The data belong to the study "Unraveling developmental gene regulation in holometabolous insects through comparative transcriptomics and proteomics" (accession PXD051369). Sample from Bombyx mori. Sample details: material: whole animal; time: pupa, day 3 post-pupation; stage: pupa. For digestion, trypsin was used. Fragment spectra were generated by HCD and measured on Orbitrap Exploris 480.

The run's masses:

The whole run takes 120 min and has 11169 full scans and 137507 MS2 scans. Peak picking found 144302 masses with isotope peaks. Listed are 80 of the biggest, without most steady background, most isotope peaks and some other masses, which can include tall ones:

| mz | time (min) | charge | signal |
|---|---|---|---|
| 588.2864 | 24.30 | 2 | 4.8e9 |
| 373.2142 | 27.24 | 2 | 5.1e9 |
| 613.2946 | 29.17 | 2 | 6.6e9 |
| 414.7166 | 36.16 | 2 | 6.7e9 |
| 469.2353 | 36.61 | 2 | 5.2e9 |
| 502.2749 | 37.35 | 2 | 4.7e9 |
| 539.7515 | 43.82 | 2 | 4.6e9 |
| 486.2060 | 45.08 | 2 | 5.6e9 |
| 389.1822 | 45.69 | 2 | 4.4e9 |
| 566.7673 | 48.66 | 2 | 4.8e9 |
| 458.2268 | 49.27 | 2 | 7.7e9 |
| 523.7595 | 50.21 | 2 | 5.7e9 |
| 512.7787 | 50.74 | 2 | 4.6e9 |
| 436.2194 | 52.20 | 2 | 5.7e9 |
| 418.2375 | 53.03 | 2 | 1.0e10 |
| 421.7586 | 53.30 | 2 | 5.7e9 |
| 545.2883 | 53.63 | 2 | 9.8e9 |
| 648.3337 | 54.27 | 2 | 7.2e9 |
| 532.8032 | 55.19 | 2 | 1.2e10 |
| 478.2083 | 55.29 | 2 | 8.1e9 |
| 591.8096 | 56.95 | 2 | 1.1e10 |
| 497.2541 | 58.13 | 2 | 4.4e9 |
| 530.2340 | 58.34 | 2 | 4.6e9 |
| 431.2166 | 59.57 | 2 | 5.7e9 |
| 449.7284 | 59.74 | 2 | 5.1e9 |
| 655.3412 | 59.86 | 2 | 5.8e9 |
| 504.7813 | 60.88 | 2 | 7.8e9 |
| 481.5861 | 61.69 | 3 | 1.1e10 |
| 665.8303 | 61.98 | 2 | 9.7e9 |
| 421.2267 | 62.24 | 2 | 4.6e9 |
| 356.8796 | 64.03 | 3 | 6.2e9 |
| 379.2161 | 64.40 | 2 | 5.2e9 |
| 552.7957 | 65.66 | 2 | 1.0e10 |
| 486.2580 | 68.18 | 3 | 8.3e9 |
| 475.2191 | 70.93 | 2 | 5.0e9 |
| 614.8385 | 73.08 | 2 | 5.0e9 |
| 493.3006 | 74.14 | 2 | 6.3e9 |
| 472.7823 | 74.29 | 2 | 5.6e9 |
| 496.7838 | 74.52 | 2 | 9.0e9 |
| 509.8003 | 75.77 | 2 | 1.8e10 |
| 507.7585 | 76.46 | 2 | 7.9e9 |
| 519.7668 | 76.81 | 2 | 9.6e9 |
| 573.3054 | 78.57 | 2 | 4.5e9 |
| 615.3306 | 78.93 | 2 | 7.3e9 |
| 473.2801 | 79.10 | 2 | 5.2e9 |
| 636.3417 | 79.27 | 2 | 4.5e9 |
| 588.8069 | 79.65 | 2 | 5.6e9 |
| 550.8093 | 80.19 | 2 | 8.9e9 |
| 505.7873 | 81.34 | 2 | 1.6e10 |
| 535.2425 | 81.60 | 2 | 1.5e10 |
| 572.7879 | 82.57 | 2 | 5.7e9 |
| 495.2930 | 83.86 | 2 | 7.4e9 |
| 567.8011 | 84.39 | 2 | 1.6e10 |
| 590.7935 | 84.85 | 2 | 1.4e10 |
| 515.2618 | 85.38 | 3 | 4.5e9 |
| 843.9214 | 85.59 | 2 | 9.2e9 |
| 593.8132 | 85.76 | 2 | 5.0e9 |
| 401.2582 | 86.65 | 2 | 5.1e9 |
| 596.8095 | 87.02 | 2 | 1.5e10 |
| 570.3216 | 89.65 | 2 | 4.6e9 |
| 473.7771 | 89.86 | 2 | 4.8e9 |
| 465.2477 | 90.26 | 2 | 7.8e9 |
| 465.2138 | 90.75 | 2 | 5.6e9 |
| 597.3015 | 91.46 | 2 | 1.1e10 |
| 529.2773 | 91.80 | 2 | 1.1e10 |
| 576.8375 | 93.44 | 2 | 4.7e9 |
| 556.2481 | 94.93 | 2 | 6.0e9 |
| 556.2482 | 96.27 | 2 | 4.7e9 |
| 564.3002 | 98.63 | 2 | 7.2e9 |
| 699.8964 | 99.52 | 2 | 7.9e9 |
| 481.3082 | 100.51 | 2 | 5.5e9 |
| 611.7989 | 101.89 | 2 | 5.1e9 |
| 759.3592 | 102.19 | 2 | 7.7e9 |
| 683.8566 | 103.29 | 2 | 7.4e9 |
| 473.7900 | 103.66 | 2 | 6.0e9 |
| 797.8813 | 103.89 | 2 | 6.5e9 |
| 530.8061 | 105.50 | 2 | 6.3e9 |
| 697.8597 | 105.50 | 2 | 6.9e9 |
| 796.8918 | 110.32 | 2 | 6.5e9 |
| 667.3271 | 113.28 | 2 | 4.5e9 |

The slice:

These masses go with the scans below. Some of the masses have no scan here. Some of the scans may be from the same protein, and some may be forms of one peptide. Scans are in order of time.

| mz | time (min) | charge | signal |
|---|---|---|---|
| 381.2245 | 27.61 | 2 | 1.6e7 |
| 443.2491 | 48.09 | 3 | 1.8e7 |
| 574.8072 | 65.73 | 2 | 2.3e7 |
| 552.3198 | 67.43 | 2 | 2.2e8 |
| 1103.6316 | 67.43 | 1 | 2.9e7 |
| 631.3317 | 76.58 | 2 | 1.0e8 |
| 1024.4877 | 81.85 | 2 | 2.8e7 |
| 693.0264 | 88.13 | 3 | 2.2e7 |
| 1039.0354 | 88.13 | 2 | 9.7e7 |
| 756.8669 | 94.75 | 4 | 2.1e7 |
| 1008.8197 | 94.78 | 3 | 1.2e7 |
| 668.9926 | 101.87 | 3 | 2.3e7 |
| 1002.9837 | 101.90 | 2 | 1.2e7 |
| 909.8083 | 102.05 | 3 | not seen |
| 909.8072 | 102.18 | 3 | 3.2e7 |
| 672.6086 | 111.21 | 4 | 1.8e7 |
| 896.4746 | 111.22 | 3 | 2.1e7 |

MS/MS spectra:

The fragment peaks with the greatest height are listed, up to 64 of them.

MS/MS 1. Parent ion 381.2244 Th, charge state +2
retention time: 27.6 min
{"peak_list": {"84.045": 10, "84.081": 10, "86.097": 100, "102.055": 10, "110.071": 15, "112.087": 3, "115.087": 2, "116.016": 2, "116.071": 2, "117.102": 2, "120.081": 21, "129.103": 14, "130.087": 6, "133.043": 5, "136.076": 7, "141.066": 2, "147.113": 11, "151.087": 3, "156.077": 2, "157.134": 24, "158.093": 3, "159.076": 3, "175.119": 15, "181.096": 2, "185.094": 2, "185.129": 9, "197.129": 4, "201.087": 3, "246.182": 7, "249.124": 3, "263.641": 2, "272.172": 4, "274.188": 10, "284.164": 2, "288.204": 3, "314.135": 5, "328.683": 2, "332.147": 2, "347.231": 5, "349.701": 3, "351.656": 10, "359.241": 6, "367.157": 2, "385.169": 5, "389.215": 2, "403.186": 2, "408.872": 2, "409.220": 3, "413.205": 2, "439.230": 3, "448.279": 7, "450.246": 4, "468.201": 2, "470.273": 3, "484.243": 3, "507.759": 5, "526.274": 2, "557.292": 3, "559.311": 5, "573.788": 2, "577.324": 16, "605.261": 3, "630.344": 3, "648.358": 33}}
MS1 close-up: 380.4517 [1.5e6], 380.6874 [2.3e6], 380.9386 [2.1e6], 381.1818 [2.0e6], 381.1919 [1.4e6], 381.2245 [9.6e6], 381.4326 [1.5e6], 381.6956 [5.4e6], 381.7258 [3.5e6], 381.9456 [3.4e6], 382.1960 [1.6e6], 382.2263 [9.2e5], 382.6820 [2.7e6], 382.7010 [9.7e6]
Potential peptides:
- LAETTVK | 0.99
Fragment matches:
- 86.097: L/I immonium
- 648.358: y(6)
- 157.134: a(2)
- 577.324: y(5)
- 129.103: y(1)-H2O
- 147.113: y(1)
- 102.055: E immonium
- 84.081: K-NH3 immonium
- 84.045: E-H2O immonium
- 185.129: b(2)
- 246.182: y(2)
- 448.279: y(4)
- 130.087: y(1)-NH3
- 559.311: y(5)-H2O
- 314.135: int ETT-H2O
- 347.231: y(3)
- 630.344: y(6)-H2O
- 201.087: int AE
- 332.147: int ETT
- 403.186: int AETT

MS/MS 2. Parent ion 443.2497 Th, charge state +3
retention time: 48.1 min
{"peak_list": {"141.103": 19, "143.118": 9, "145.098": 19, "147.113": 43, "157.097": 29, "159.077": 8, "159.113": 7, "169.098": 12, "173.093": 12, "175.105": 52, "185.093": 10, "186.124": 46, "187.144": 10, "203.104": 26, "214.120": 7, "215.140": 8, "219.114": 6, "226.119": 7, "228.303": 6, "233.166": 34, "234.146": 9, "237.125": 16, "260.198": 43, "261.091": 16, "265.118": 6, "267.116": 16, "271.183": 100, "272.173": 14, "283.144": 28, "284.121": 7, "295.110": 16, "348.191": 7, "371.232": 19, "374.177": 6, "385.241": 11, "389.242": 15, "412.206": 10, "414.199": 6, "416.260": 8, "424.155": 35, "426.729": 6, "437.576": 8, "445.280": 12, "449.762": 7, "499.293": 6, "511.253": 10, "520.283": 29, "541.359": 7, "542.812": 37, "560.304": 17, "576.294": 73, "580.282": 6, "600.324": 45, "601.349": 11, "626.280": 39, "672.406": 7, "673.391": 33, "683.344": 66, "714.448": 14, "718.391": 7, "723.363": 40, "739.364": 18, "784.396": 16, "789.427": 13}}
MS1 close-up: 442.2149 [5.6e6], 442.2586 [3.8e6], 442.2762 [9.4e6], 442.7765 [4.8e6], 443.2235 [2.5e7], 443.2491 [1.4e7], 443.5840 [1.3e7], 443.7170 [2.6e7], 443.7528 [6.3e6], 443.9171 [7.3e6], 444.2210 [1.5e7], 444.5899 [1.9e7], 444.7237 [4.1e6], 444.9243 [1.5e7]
Potential peptides:
- KDSVELDLRPR | 0.99
Fragment matches:
- 271.183: y(4)²⁺
- 600.324: y(10)²⁺
- 542.812: y(9)²⁺
- 520.283: b(9)-NH3²⁺
- 272.173: y(2)
- 385.241: y(6)²⁺
- 437.576: precursor-NH3³⁺
- 541.359: y(4)
- 226.119: b(2)-H2O
- 449.762: y(7)²⁺
- 499.293: y(8)²⁺

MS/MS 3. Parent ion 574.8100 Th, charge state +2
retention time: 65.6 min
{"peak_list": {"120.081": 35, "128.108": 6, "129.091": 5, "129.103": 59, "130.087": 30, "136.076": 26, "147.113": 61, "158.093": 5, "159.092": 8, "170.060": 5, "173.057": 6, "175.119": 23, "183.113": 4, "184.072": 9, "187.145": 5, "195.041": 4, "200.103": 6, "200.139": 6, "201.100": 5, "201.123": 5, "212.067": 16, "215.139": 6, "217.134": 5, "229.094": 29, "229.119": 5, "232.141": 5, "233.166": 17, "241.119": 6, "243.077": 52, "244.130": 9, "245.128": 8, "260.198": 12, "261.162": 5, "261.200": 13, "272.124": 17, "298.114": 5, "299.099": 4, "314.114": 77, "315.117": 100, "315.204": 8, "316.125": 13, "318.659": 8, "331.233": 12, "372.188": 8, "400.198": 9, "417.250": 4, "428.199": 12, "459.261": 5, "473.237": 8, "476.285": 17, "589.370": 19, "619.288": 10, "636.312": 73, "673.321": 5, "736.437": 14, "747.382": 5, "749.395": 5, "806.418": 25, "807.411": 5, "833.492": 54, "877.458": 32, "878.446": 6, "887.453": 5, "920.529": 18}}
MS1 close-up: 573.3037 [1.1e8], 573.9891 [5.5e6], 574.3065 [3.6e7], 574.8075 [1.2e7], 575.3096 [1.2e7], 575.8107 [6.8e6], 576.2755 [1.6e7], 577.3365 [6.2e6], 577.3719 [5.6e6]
Potential peptides:
- NNSPFLTVTR | 0.99
Fragment matches:
- 833.492: y(7)
- 120.081: F immonium
- 229.094: b(2)
- 175.119: y(1)
- 589.370: y(5)
- 920.529: y(8)
- 476.285: y(4)
- 212.067: b(2)-NH3
- 736.437: y(6)
- 316.125: b(3)
- 158.093: y(1)-NH3
- 201.100: a(2)
- 298.114: b(3)-H2O
- 459.261: y(4)-NH3
- 299.099: b(3)-NH3
- 417.250: y(7)²⁺

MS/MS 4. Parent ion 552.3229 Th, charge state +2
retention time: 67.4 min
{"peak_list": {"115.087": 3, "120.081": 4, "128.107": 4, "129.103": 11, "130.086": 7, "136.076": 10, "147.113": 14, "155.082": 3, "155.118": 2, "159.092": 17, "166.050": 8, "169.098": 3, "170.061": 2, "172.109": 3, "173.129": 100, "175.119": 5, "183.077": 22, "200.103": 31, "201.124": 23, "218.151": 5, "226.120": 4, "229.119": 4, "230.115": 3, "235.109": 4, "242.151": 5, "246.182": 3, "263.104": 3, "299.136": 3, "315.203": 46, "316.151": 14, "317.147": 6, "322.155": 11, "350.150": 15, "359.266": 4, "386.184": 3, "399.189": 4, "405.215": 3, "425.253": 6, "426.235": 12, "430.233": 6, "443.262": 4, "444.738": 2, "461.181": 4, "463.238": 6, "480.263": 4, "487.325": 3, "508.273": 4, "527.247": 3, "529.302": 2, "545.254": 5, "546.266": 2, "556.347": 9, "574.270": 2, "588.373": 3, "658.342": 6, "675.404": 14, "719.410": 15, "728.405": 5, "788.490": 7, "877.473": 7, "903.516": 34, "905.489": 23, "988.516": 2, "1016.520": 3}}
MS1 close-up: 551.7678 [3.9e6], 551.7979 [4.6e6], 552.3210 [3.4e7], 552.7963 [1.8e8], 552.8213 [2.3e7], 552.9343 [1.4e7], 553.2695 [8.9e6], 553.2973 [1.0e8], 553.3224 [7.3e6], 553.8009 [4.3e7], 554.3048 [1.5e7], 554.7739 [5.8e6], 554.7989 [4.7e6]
Potential peptides:
- TVDISTQLVK | 0.90
Fragment matches:
- 173.129: a(2)
- 903.516: y(8)
- 201.124: b(2)
- 675.404: y(6)
- 147.113: y(1)
- 316.151: b(3)
- 129.103: y(1)-H2O
- 788.490: y(7)
- 130.086: y(1)-NH3
- 430.233: int ISTQ
- 317.147: int STQ
- 359.266: y(3)
- 487.325: y(4)
- 588.373: y(5)
- 246.182: y(2)
- 299.136: int STQ-H2O
Probably mixed in: AQWYLQPAK, 2+, precursor 552.80. Ions: b(2) 200.103, y(2) 218.151, y(3) 315.203, b(3) 386.184, y(4) 443.262, y(5) 556.347, y(6) 719.410, y(7) 905.489

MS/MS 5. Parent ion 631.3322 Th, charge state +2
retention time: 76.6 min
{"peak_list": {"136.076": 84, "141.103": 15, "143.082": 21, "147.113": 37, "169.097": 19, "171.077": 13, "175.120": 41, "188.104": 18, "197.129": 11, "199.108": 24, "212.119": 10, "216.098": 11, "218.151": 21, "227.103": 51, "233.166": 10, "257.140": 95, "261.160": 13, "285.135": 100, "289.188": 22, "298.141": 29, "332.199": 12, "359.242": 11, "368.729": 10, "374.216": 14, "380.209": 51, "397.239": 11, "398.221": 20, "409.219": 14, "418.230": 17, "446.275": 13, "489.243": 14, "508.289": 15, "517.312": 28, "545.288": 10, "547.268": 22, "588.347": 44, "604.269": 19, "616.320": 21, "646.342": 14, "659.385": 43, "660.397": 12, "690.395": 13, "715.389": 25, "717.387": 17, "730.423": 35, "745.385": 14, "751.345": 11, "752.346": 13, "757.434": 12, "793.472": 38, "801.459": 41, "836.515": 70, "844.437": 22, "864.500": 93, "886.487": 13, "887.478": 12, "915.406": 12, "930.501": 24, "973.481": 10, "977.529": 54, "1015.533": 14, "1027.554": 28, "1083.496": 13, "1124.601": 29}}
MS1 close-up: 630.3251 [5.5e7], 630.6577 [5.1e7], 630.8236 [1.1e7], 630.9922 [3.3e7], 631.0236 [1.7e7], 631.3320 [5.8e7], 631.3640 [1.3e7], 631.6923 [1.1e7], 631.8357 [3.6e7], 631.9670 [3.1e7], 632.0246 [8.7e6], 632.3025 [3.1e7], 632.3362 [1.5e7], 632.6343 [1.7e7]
Potential peptides:
- HFLFAVEEAAK | 0.99
Fragment matches:
- 285.135: b(2)
- 257.140: a(2)
- 977.529: y(9)
- 380.209: b(3)-H2O
- 147.113: y(1)
- 1124.601: y(10)
- 715.389: b(6)
- 289.188: y(3)
- 547.268: y(5)
- 844.437: b(7)
- 616.320: b(5)
- 218.151: y(2)
- 398.221: b(3)
- 418.230: y(4)
- 646.342: y(6)
- 332.199: int LFA
- 973.481: b(8)
- 545.288: b(4)
Probably mixed in: RPALLAGGGAPEAAAAASLAR, 3+, precursor 631.02. Ions: y(1) 175.120, y(3) 359.242, y(4) 446.275, y(5) 517.312, y(6) 588.347, y(7) 659.385, y(8) 730.423, b(9) 793.472, y(9) 801.459, y(10) 930.501, y(11) 1027.554

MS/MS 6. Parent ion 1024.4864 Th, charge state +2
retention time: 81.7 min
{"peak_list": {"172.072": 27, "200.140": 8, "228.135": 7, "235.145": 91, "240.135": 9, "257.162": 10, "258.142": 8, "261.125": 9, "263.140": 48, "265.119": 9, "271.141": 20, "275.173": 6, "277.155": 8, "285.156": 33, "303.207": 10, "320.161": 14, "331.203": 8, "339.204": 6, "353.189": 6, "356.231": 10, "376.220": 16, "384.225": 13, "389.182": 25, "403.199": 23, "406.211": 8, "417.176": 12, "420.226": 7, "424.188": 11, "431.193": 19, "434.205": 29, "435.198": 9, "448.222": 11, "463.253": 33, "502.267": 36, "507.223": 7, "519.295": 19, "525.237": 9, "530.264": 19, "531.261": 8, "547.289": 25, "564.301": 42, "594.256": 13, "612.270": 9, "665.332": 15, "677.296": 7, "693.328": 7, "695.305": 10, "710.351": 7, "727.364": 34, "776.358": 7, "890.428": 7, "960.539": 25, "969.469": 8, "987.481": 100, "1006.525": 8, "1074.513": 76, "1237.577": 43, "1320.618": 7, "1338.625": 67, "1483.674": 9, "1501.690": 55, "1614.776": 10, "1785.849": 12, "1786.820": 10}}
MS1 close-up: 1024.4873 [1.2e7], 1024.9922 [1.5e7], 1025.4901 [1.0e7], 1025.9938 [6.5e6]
Potential peptides:
- YVGNLYTYSPYYTSTQK | 0.99
Fragment matches:
- 987.481: y(8)
- 235.145: a(2)
- 1074.513: y(9)
- 1338.625: y(11)
- 1501.690: y(12)
- 263.140: b(2)
- 1237.577: y(10)
- 564.301: y(5)
- 727.364: y(6)
- 285.156: int GNL
- 463.253: y(4)
- 434.205: b(4)
- 172.072: int GN
- 547.289: b(5)
- 271.141: int VGN
- 519.295: a(5)
- 530.264: b(5)-NH3
- 376.220: y(3)
- 320.161: b(3)
- 384.225: int VGNL
- 417.176: b(4)-NH3
- 1785.849: y(15)
- 424.188: int PYY
- 448.222: int GNLY
- 257.162: y(2)-H2O
- 1614.776: y(13)
- 1483.674: y(12)-H2O
- 612.270: int PYYTS
- 261.125: int PY
- 525.237: int PYYT
- 265.119: int YT
- 200.140: int NL-CO
- 277.155: int LY
- 258.142: y(2)-NH3
- 406.211: a(4)
- 969.469: y(8)-H2O
- 228.135: int NL
- 1320.618: y(11)-H2O
- 693.328: b(6)-NH3
- 710.351: b(6)
- 890.428: y(7)
- 275.173: y(2)

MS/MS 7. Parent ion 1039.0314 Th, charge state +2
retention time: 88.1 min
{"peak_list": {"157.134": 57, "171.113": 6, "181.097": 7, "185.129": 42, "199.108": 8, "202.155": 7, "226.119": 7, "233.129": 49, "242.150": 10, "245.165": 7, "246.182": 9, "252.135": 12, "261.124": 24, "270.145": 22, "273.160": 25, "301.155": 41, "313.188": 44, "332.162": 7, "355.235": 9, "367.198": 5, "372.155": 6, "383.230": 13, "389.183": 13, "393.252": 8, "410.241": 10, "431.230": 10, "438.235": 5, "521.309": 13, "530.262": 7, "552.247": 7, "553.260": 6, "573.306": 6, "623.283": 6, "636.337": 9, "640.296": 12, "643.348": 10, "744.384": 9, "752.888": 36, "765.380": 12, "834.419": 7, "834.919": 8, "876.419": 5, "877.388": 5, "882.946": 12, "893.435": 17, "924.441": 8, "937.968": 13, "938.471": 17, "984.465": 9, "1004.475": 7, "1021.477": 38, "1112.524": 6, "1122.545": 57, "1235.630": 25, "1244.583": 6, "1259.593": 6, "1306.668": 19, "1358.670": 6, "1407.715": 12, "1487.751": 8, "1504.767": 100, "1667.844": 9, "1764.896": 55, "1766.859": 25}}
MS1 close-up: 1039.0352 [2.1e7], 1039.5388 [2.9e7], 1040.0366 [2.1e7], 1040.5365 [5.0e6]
Potential peptides:
- ALQPYPTAITQQEDQFVK | 0.99
Fragment matches:
- 1504.767: y(13)
- 157.134: a(2)
- 1122.545: y(9)
- 1764.896: y(15)
- 233.129: int PY-CO
- 313.188: b(3)
- 185.129: b(2)
- 752.888: y(13)²⁺
- 1235.630: y(10)
- 261.124: int PY
- 270.145: int PTA
- 1306.668: y(11)
- 893.435: y(7)
- 938.471: y(16)-NH3²⁺
- 937.968: y(16)-H2O²⁺
- 383.230: int PTAI
- 389.183: int QPY
- 521.309: y(4)
- 765.380: y(6)
- 252.135: int PTA-H2O
- 1407.715: y(12)
- 882.946: y(15)²⁺
- 242.150: int LQ
- 410.241: b(4)
- 643.348: int PYPTAI
- 636.337: y(5)
- 1667.844: y(14)
- 246.182: y(2)
- 834.919: y(14)²⁺+i
- 199.108: int PT
- 393.252: y(3)
- 1487.751: y(13)-NH3
- 834.419: y(14)²⁺
- 1004.475: y(8)-NH3
- 226.119: int QP
- 530.262: int PYPTA
- 181.097: int PT-H2O
- 171.113: int PT-CO
- 553.260: y(9)-NH3²⁺
- 573.306: b(5)
- 876.419: y(7)-NH3

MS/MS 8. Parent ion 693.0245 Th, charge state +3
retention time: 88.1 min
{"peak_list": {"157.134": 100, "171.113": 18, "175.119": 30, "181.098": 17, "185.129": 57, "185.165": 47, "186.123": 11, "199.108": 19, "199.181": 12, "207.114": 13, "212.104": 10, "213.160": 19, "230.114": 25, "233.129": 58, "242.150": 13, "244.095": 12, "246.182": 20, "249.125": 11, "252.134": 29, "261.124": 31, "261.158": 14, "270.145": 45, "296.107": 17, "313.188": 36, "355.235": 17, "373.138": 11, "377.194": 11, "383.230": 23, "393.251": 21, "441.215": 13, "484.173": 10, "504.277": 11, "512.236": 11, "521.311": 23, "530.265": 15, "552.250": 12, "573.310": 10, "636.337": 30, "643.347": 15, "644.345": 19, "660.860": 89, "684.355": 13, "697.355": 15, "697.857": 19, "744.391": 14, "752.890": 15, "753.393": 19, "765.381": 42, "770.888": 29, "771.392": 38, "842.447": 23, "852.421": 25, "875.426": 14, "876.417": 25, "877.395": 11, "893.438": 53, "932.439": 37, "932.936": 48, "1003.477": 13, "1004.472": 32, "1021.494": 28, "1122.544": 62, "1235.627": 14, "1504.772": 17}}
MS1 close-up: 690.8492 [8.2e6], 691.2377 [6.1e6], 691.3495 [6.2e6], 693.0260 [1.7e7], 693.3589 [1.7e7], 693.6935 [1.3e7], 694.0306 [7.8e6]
Same neutral mass as scan 7, at another charge and at about the same time. Shared peaks include scan 7's y(4), y(5), y(6), y(7), y(9), y(10), y(13) and y(13)²⁺.
Potential peptides:
- ALQPYPTAITQQEDQFVK | 0.99
Fragment matches:
- 157.134: a(2)
- 1122.544: y(9)
- 233.129: int PY-CO
- 185.129: b(2)
- 893.438: y(7)
- 270.145: int PTA
- 765.381: y(6)
- 313.188: b(3)
- 1004.472: y(8)-NH3
- 261.124: int PY
- 636.337: y(5)
- 252.134: int PTA-H2O
- 1021.494: y(8)
- 876.417: y(7)-NH3
- 230.114: int TQ
- 521.311: y(4)
- 842.447: b(8)
- 383.230: int PTAI
- 393.251: y(3)
- 246.182: y(2)
- 753.393: b(7)-H2O
- 199.108: int PT
- 171.113: int PT-CO
- 181.098: int PT-H2O
- 1504.772: y(13)
- 643.347: int PYPTAI
- 752.890: y(13)²⁺
- 530.265: int PYPTA
- 1235.627: y(10)
- 261.158: y(4)²⁺
- 875.426: y(7)-H2O
- 242.150: int LQ
- 1003.477: y(8)-H2O
- 244.095: int DQ
- 373.138: int QED
- 504.277: y(4)-NH3
- 573.310: b(5)
- 212.104: int TQ-H2O

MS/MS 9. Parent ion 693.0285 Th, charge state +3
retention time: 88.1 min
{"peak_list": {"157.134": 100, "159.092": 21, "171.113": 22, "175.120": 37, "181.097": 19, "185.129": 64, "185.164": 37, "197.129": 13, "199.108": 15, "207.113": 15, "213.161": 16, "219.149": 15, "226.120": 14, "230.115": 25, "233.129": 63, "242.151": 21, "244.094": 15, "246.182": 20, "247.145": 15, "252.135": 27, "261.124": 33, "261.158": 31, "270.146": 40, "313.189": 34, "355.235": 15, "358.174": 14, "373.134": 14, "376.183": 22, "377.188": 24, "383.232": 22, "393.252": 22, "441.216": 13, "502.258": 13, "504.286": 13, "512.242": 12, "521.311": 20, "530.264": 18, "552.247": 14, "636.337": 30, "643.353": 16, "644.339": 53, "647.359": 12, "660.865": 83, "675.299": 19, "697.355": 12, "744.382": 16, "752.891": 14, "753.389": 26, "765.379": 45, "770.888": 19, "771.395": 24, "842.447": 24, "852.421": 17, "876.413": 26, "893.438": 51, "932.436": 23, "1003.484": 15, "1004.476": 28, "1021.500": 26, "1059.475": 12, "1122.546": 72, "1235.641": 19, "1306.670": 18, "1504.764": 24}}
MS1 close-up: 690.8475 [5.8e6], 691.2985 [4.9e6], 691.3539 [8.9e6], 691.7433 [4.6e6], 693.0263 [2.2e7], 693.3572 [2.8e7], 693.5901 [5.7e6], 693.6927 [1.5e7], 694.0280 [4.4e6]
The same precursor as scan 8 and at about the same time. Shared peaks include scan 8's y(5), y(6), y(7), y(8), y(9), y(10), y(13) and y(13)²⁺.
Potential peptides:
- ALQPYPTAITQQEDQFVK | 0.99
Fragment matches:
- 157.134: a(2)
- 1122.546: y(9)
- 185.129: b(2)
- 233.129: int PY-CO
- 893.438: y(7)
- 765.379: y(6)
- 270.146: int PTA
- 313.189: b(3)
- 261.124: int PY
- 261.158: y(4)²⁺
- 636.337: y(5)
- 1004.476: y(8)-NH3
- 252.135: int PTA-H2O
- 753.389: b(7)-H2O
- 876.413: y(7)-NH3
- 1021.500: y(8)
- 230.115: int TQ
- 842.447: b(8)
- 1504.764: y(13)
- 383.232: int PTAI
- 171.113: int PT-CO
- 393.252: y(3)
- 242.151: int LQ
- 521.311: y(4)
- 246.182: y(2)
- 1235.641: y(10)
- 181.097: int PT-H2O
- 1306.670: y(11)
- 530.264: int PYPTA
- 744.382: y(13)-NH3²⁺
- 247.145: int FV
- 1003.484: y(8)-H2O
- 244.094: int DQ
- 199.108: int PT
- 219.149: int FV-CO
- 373.134: int QED
- 226.120: int QP
- 358.174: int TQQ
- 752.891: y(13)²⁺
- 504.286: y(4)-NH3
- 197.129: y(3)²⁺

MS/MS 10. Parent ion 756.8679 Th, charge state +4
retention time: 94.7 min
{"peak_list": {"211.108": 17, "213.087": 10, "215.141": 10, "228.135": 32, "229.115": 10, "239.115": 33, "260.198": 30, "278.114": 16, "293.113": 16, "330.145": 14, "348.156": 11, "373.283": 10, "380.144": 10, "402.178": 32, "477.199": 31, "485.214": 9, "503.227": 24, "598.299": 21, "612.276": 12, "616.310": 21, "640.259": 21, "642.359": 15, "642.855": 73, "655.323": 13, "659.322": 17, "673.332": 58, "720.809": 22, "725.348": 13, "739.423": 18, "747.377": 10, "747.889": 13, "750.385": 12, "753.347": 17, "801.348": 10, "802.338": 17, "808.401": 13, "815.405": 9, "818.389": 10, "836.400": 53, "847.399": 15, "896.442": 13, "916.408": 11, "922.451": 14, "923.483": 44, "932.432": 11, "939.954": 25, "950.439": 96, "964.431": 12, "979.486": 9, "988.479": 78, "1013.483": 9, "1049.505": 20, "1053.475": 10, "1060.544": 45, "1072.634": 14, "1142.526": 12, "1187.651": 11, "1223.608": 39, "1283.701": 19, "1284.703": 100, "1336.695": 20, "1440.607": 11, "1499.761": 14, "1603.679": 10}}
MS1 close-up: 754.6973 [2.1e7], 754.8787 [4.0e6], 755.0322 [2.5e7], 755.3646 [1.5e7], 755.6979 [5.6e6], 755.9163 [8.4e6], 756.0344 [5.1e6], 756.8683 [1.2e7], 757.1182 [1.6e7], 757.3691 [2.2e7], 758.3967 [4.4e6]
Potential peptides:
- THYTLGYNVPSYEYLYHSGNEYLLK | 0.99
Fragment matches:
- 950.439: b(8)
- 988.479: y(16)²⁺
- 673.332: b(6)
- 836.400: b(7)
- 1060.544: y(9)
- 923.483: y(8)
- 1223.608: y(10)
- 239.115: b(2)
- 402.178: b(3)
- 477.199: int PSYE
- 260.198: y(2)
- 939.954: y(15)²⁺
- 503.227: b(4)
- 598.299: b(5)-H2O
- 616.310: b(5)
- 640.259: int PSYEY
- 1336.695: y(11)
- 1049.505: b(9)
- 753.347: int PSYEYL
- 659.322: y(16)³⁺
- 278.114: int YN
- 293.113: int YE
- 922.451: a(8)
- 330.145: int PSY-H2O
- 1499.761: y(12)
- 896.442: y(14)²⁺
- 808.401: a(7)
- 655.323: b(6)-H2O
- 750.385: y(12)²⁺
- 348.156: int PSY
- 932.432: b(8)-H2O
- 215.141: int TL
- 818.389: b(7)-H2O
- 373.283: y(3)
- 380.144: int SYE
- 485.214: b(4)-H2O

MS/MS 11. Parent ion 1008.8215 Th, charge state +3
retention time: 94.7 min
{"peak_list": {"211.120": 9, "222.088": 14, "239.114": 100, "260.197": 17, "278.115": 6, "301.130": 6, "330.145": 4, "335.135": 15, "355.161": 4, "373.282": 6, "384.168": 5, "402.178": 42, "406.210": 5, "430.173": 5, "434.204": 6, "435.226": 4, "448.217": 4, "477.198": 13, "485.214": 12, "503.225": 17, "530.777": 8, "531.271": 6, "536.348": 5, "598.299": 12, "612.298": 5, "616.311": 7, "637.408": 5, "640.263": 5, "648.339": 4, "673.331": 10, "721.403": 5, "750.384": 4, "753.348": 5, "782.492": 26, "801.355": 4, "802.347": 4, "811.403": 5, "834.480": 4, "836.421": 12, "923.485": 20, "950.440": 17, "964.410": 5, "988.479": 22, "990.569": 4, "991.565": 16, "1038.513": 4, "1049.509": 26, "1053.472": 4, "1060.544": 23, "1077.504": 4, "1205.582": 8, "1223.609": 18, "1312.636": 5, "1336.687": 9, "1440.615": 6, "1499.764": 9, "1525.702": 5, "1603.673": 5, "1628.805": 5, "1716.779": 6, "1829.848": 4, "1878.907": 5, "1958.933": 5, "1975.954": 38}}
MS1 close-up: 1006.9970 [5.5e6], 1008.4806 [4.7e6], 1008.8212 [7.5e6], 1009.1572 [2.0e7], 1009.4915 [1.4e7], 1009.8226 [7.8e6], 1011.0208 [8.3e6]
The same neutral mass as scan 10, at another charge and at about the same time. Shared peaks include that scan's y(3), y(8), y(9), y(10), y(11), y(12), y(12)²⁺ and y(16)²⁺.
Potential peptides:
- THYTLGYNVPSYEYLYHSGNEYLLK | 0.99
Fragment matches:
- 239.114: b(2)
- 402.178: b(3)
- 1975.954: y(16)
- 1049.509: b(9)
- 1060.544: y(9)
- 988.479: y(16)²⁺
- 923.485: y(8)
- 1223.609: y(10)
- 950.440: b(8)
- 260.197: y(2)
- 503.225: b(4)
- 335.135: int GYN
- 477.198: int PSYE
- 485.214: b(4)-H2O
- 598.299: b(5)-H2O
- 673.331: b(6)
- 1336.687: y(11)
- 211.120: a(2)
- 1499.764: y(12)
- 530.777: y(9)²⁺
- 616.311: b(5)
- 373.282: y(3)
- 278.115: int YN
- 301.130: int HY
- 434.204: int GYNV
- 753.348: int PSYEYL
- 536.348: y(4)
- 1958.933: y(16)-NH3
- 384.168: b(3)-H2O
- 1525.702: b(13)
- 640.263: int PSYEY
- 1628.805: y(13)
- 1878.907: y(15)
- 448.217: int LGYN
- 750.384: y(12)²⁺
- 435.226: int YTLG

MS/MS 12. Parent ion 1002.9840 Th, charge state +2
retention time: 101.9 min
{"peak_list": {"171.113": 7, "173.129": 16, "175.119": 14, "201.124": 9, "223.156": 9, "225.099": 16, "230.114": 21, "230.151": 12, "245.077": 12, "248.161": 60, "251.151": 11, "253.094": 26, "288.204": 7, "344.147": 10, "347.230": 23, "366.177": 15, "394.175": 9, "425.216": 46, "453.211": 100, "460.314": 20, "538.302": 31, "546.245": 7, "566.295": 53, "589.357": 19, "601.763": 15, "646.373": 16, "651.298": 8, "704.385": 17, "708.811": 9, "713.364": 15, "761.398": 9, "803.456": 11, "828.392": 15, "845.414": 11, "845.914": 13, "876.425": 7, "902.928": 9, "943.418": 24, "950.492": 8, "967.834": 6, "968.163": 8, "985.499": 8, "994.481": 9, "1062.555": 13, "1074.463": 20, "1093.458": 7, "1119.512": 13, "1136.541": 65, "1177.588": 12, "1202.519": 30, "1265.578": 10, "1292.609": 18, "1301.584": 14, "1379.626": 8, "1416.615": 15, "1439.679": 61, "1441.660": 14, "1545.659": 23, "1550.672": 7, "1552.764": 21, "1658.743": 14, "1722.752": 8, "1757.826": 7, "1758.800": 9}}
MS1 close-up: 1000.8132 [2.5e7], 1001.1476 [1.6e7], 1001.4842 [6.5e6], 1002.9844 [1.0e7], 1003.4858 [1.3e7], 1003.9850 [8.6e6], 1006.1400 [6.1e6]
Potential peptides:
- SIDHIFDDMQVDELVTK | 0.99
Fragment matches:
- 453.211: b(4)
- 1439.679: y(12)
- 248.161: y(2)
- 566.295: b(5)
- 425.216: a(4)
- 538.302: a(5)
- 1202.519: b(10)
- 253.094: int DH
- 943.418: b(8)
- 347.230: y(3)
- 1545.659: b(13)
- 1552.764: y(13)
- 1074.463: b(9)
- 460.314: y(4)
- 589.357: y(5)
- 1292.609: y(11)
- 704.385: y(6)
- 173.129: a(2)
- 225.099: int DH-CO
- 601.763: b(10)²⁺
- 1416.615: b(12)
- 828.392: b(7)
- 366.177: int IDH
- 713.364: b(6)
- 1658.743: b(14)
- 1301.584: b(11)
- 1062.555: y(9)
- 845.914: y(14)²⁺+i
- 1177.588: y(10)
- 230.151: y(2)-H2O
- 245.077: int DE
- 251.151: int HI
- 803.456: y(7)
- 845.414: y(14)²⁺
- 344.147: int VDE
- 223.156: int HI-CO
- 201.124: b(2)
- 708.811: b(12)²⁺
- 902.928: y(15)²⁺
- 994.481: precursor-NH3²⁺
- 651.298: b(11)²⁺
- 1757.826: b(15)

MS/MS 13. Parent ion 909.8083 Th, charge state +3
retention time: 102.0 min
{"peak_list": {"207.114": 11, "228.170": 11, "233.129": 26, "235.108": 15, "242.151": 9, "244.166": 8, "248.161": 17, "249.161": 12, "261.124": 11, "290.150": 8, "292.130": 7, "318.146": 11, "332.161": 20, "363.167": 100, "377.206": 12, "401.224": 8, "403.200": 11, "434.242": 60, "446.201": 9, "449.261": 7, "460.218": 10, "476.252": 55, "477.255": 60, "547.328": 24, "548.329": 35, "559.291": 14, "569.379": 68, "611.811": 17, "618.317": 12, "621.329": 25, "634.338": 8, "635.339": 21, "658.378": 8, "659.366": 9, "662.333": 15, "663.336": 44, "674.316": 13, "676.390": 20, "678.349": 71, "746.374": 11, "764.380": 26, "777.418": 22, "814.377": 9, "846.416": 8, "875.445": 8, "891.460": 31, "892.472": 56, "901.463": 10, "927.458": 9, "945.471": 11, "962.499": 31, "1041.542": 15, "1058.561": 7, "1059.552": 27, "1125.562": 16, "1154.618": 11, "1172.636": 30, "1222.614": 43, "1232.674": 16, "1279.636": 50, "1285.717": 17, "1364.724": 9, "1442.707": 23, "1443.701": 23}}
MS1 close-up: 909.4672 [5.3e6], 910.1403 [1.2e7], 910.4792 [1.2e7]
Potential peptides:
- VKPFSQVDGTIIYGPYANVGPFTEK | 0.98
Fragment matches:
- 363.167: int FSQ
- 678.349: y(6)
- 1279.636: y(12)
- 1222.614: y(11)
- 962.499: y(9)
- 891.460: y(8)
- 1172.636: b(11)
- 1059.552: b(10)
- 621.329: y(5)
- 1443.701: y(13)+i
- 1442.707: y(13)
- 777.418: y(7)
- 332.161: int PFS
- 611.811: y(11)²⁺
- 1285.717: b(12)
- 1125.562: y(10)
- 1041.542: b(10)-H2O
- 559.291: int PFSQV
- 674.316: int PFSQVD
- 377.206: y(3)
- 945.471: y(9)-NH3
- 228.170: b(2)
- 318.146: int YGP
- 403.200: int GPFT
- 1154.618: b(11)-H2O
- 460.218: int PFSQ

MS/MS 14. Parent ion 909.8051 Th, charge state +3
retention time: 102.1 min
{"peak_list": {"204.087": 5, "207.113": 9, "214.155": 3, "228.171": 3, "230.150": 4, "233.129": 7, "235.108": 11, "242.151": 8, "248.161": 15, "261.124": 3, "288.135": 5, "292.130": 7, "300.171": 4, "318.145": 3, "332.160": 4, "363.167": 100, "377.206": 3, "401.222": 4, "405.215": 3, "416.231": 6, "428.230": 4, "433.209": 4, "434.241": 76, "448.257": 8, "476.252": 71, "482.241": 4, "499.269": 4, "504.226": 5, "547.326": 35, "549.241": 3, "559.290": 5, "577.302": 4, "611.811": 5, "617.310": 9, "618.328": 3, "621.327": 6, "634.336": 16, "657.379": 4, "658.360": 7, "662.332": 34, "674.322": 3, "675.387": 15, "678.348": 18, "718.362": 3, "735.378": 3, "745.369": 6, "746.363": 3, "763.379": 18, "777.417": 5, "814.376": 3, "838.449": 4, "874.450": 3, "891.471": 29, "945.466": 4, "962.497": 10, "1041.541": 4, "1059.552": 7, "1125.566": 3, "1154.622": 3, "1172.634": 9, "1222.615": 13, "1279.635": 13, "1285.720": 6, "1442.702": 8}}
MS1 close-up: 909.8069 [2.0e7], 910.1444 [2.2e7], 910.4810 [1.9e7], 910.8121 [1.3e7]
Same precursor as scan 13 and at about the same time. The peaks in common include that scan's y(6), y(7), y(9), y(10), y(11), y(11)²⁺, y(12) and y(13).
Potential peptides:
- VKPFSQVDGTIIYGPYANVGPFTEK | 0.98
Fragment matches:
- 363.167: int FSQ
- 678.348: y(6)
- 1279.635: y(12)
- 1222.615: y(11)
- 962.497: y(9)
- 1172.634: b(11)
- 1442.702: y(13)
- 1059.552: b(10)
- 621.327: y(5)
- 1285.720: b(12)
- 777.417: y(7)
- 559.290: int PFSQV
- 611.811: y(11)²⁺
- 1041.541: b(10)-H2O
- 401.222: int VGPF
- 332.160: int PFS
- 945.466: y(9)-NH3
- 1125.566: y(10)
- 228.171: b(2)
- 674.322: int PFSQVD
- 318.145: int YGP
- 1154.622: b(11)-H2O
- 377.206: y(3)

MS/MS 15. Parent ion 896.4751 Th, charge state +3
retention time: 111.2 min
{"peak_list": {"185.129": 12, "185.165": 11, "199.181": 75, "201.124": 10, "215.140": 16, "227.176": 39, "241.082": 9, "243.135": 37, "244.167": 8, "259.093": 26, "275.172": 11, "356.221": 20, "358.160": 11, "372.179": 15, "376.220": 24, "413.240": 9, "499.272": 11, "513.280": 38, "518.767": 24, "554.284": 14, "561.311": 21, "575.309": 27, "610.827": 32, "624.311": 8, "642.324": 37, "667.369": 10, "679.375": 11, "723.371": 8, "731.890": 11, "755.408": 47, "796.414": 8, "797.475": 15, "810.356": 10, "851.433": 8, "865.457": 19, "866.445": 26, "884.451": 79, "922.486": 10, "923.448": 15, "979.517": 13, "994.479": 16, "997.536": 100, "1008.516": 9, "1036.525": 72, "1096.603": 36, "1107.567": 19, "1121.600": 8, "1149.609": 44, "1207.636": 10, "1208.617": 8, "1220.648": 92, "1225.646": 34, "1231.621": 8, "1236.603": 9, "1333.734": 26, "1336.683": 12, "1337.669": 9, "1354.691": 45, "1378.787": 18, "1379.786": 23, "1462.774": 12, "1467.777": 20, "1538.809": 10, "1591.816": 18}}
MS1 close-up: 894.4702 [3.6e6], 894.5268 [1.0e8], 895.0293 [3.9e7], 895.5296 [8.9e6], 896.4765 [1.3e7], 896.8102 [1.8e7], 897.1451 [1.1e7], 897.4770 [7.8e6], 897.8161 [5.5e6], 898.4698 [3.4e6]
Potential peptides:
- LIEVSHWGNIAIEEVIEIEHTGAK | 0.99
Fragment matches:
- 997.536: y(9)
- 1220.648: b(11)
- 884.451: y(8)
- 199.181: a(2)
- 1036.525: b(9)
- 755.408: y(7)
- 1354.691: y(12)
- 1149.609: b(10)
- 227.176: b(2)
- 513.280: y(5)
- 642.324: y(6)
- 243.135: int IE
- 1096.603: y(10)
- 1225.646: y(11)
- 610.827: b(11)²⁺
- 575.309: b(10)²⁺
- 866.445: y(8)-H2O
- 1333.734: b(12)
- 259.093: int EE
- 518.767: b(9)²⁺
- 376.220: y(4)
- 1467.777: y(13)
- 356.221: b(3)
- 865.457: b(7)
- 1591.816: b(14)
- 215.140: int IE-CO
- 372.179: int IEE
- 979.517: y(9)-H2O
- 185.129: int IA
- 1336.683: y(12)-H2O
- 1462.774: b(13)
- 275.172: y(3)
- 499.272: y(9)²⁺
- 358.160: int EEV
- 679.375: b(6)
- 731.890: b(13)²⁺
- 667.369: b(12)²⁺
- 922.486: b(8)
- 1538.809: y(14)
- 1207.636: y(11)-H2O
- 201.124: y(2)-NH3
- 241.082: int EE-H2O
- 1337.669: y(12)-NH3
- 624.311: y(6)-H2O
- 796.414: b(14)²⁺
- 723.371: b(13)-NH3²⁺
- 1208.617: y(11)-NH3

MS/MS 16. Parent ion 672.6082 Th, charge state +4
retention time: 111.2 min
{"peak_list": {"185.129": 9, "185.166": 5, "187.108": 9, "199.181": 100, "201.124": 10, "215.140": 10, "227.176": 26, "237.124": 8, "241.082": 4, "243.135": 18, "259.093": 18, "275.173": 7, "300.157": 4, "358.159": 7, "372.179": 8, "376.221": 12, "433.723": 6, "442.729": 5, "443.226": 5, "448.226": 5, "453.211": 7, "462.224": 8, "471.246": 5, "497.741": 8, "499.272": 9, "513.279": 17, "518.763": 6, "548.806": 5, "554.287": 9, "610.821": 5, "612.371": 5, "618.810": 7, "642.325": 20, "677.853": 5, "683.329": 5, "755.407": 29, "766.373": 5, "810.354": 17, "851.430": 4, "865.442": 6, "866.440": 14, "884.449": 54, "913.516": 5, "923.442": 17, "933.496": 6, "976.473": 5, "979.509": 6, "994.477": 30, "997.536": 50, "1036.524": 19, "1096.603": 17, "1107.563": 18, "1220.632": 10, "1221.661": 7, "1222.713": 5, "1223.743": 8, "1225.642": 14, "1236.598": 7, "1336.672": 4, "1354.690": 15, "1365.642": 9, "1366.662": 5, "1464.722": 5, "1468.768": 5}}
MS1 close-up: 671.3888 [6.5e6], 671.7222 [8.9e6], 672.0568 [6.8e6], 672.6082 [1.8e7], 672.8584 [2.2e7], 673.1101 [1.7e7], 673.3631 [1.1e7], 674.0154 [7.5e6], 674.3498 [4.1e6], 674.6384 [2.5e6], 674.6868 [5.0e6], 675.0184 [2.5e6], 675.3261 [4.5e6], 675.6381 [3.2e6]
Same neutral mass as scan 15, at another charge and at about the same time. Recurring here: scan 15's y(6), y(7), y(8), y(9), y(9)²⁺, y(10), y(11) and y(12).
Potential peptides:
- LIEVSHWGNIAIEEVIEIEHTGAK | 0.95
Fragment matches:
- 199.181: a(2)
- 884.449: y(8)
- 997.536: y(9)
- 755.407: y(7)
- 227.176: b(2)
- 642.325: y(6)
- 1036.524: b(9)
- 259.093: int EE
- 243.135: int IE
- 513.279: y(5)
- 1096.603: y(10)
- 1354.690: y(12)
- 866.440: y(8)-H2O
- 1225.642: y(11)
- 376.221: y(4)
- 215.140: int IE-CO
- 201.124: y(2)-NH3
- 185.129: int IA
- 187.108: int VS
- 499.272: y(9)²⁺
- 372.179: int IEE
- 453.211: int EVSH
- 358.159: int EEV
- 275.173: y(3)
- 518.763: b(9)²⁺
- 433.723: y(8)-H2O²⁺
- 443.226: y(8)²⁺+i
- 610.821: b(11)²⁺
- 471.246: int IEEV
- 677.853: y(12)²⁺
- 548.806: y(10)²⁺
- 442.729: y(8)²⁺
- 241.082: int EE-H2O
- 1336.672: y(12)-H2O

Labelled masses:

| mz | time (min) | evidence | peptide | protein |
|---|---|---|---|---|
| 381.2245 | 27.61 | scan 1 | LAETTVK | Dolichyl-diphosphooligosaccharide--protein glycosyltransferase subunit 1 (A0A8R1WP08) |
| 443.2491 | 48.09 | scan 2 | KDSVELDLRPR | Dolichyl-diphosphooligosaccharide--protein glycosyltransferase subunit 1 (A0A8R1WP08) |
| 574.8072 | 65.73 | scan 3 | NNSPFLTVTR | Dolichyl-diphosphooligosaccharide--protein glycosyltransferase subunit 1 (A0A8R1WP08) |
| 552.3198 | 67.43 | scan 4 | TVDISTQLVK | Dolichyl-diphosphooligosaccharide--protein glycosyltransferase subunit 1 (A0A8R1WP08) |
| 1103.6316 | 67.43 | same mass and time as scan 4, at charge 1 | TVDISTQLVK | Dolichyl-diphosphooligosaccharide--protein glycosyltransferase subunit 1 (A0A8R1WP08) |
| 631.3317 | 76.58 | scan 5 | HFLFAVEEAAK | Dolichyl-diphosphooligosaccharide--protein glycosyltransferase subunit 1 (A0A8R1WP08) |
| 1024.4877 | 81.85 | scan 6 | YVGNLYTYSPYYTSTQK | Dolichyl-diphosphooligosaccharide--protein glycosyltransferase subunit 1 (A0A8R1WP08) |
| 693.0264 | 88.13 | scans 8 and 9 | ALQPYPTAITQQEDQFVK | Dolichyl-diphosphooligosaccharide--protein glycosyltransferase subunit 1 (A0A8R1WP08) |
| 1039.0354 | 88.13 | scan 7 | ALQPYPTAITQQEDQFVK | Dolichyl-diphosphooligosaccharide--protein glycosyltransferase subunit 1 (A0A8R1WP08) |
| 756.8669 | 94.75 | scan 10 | THYTLGYNVPSYEYLYHSGNEYLLK | Dolichyl-diphosphooligosaccharide--protein glycosyltransferase subunit 1 (A0A8R1WP08) |
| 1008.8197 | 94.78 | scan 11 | THYTLGYNVPSYEYLYHSGNEYLLK | Dolichyl-diphosphooligosaccharide--protein glycosyltransferase subunit 1 (A0A8R1WP08) |
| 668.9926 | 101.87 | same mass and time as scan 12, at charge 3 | SIDHIFDDMQVDELVTK | Dolichyl-diphosphooligosaccharide--protein glycosyltransferase subunit 1 (A0A8R1WP08) |
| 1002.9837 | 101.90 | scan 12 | SIDHIFDDMQVDELVTK | Dolichyl-diphosphooligosaccharide--protein glycosyltransferase subunit 1 (A0A8R1WP08) |
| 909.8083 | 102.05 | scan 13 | VKPFSQVDGTIIYGPYANVGPFTEK | Dolichyl-diphosphooligosaccharide--protein glycosyltransferase subunit 1 (A0A8R1WP08) |
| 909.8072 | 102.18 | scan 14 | VKPFSQVDGTIIYGPYANVGPFTEK | Dolichyl-diphosphooligosaccharide--protein glycosyltransferase subunit 1 (A0A8R1WP08) |
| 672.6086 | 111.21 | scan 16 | LIEVSHWGNIAIEEVIEIEHTGAK | Dolichyl-diphosphooligosaccharide--protein glycosyltransferase subunit 1 (A0A8R1WP08) |
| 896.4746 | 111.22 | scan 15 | LIEVSHWGNIAIEEVIEIEHTGAK | Dolichyl-diphosphooligosaccharide--protein glycosyltransferase subunit 1 (A0A8R1WP08) |

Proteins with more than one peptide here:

- Scans 1, 2, 3, 4, 5, 6, 7, 8, 9, 10, 11, 12, 13, 14, 15 and 16: 11 peptides of Dolichyl-diphosphooligosaccharide--protein glycosyltransferase subunit 1 (A0A8R1WP08). These scans cover residues 43-52, 69-79, 97-103, 136-170, 186-210, 218-227, 231-254, 307-317, 326-350 and 353-369 of its 468 residues.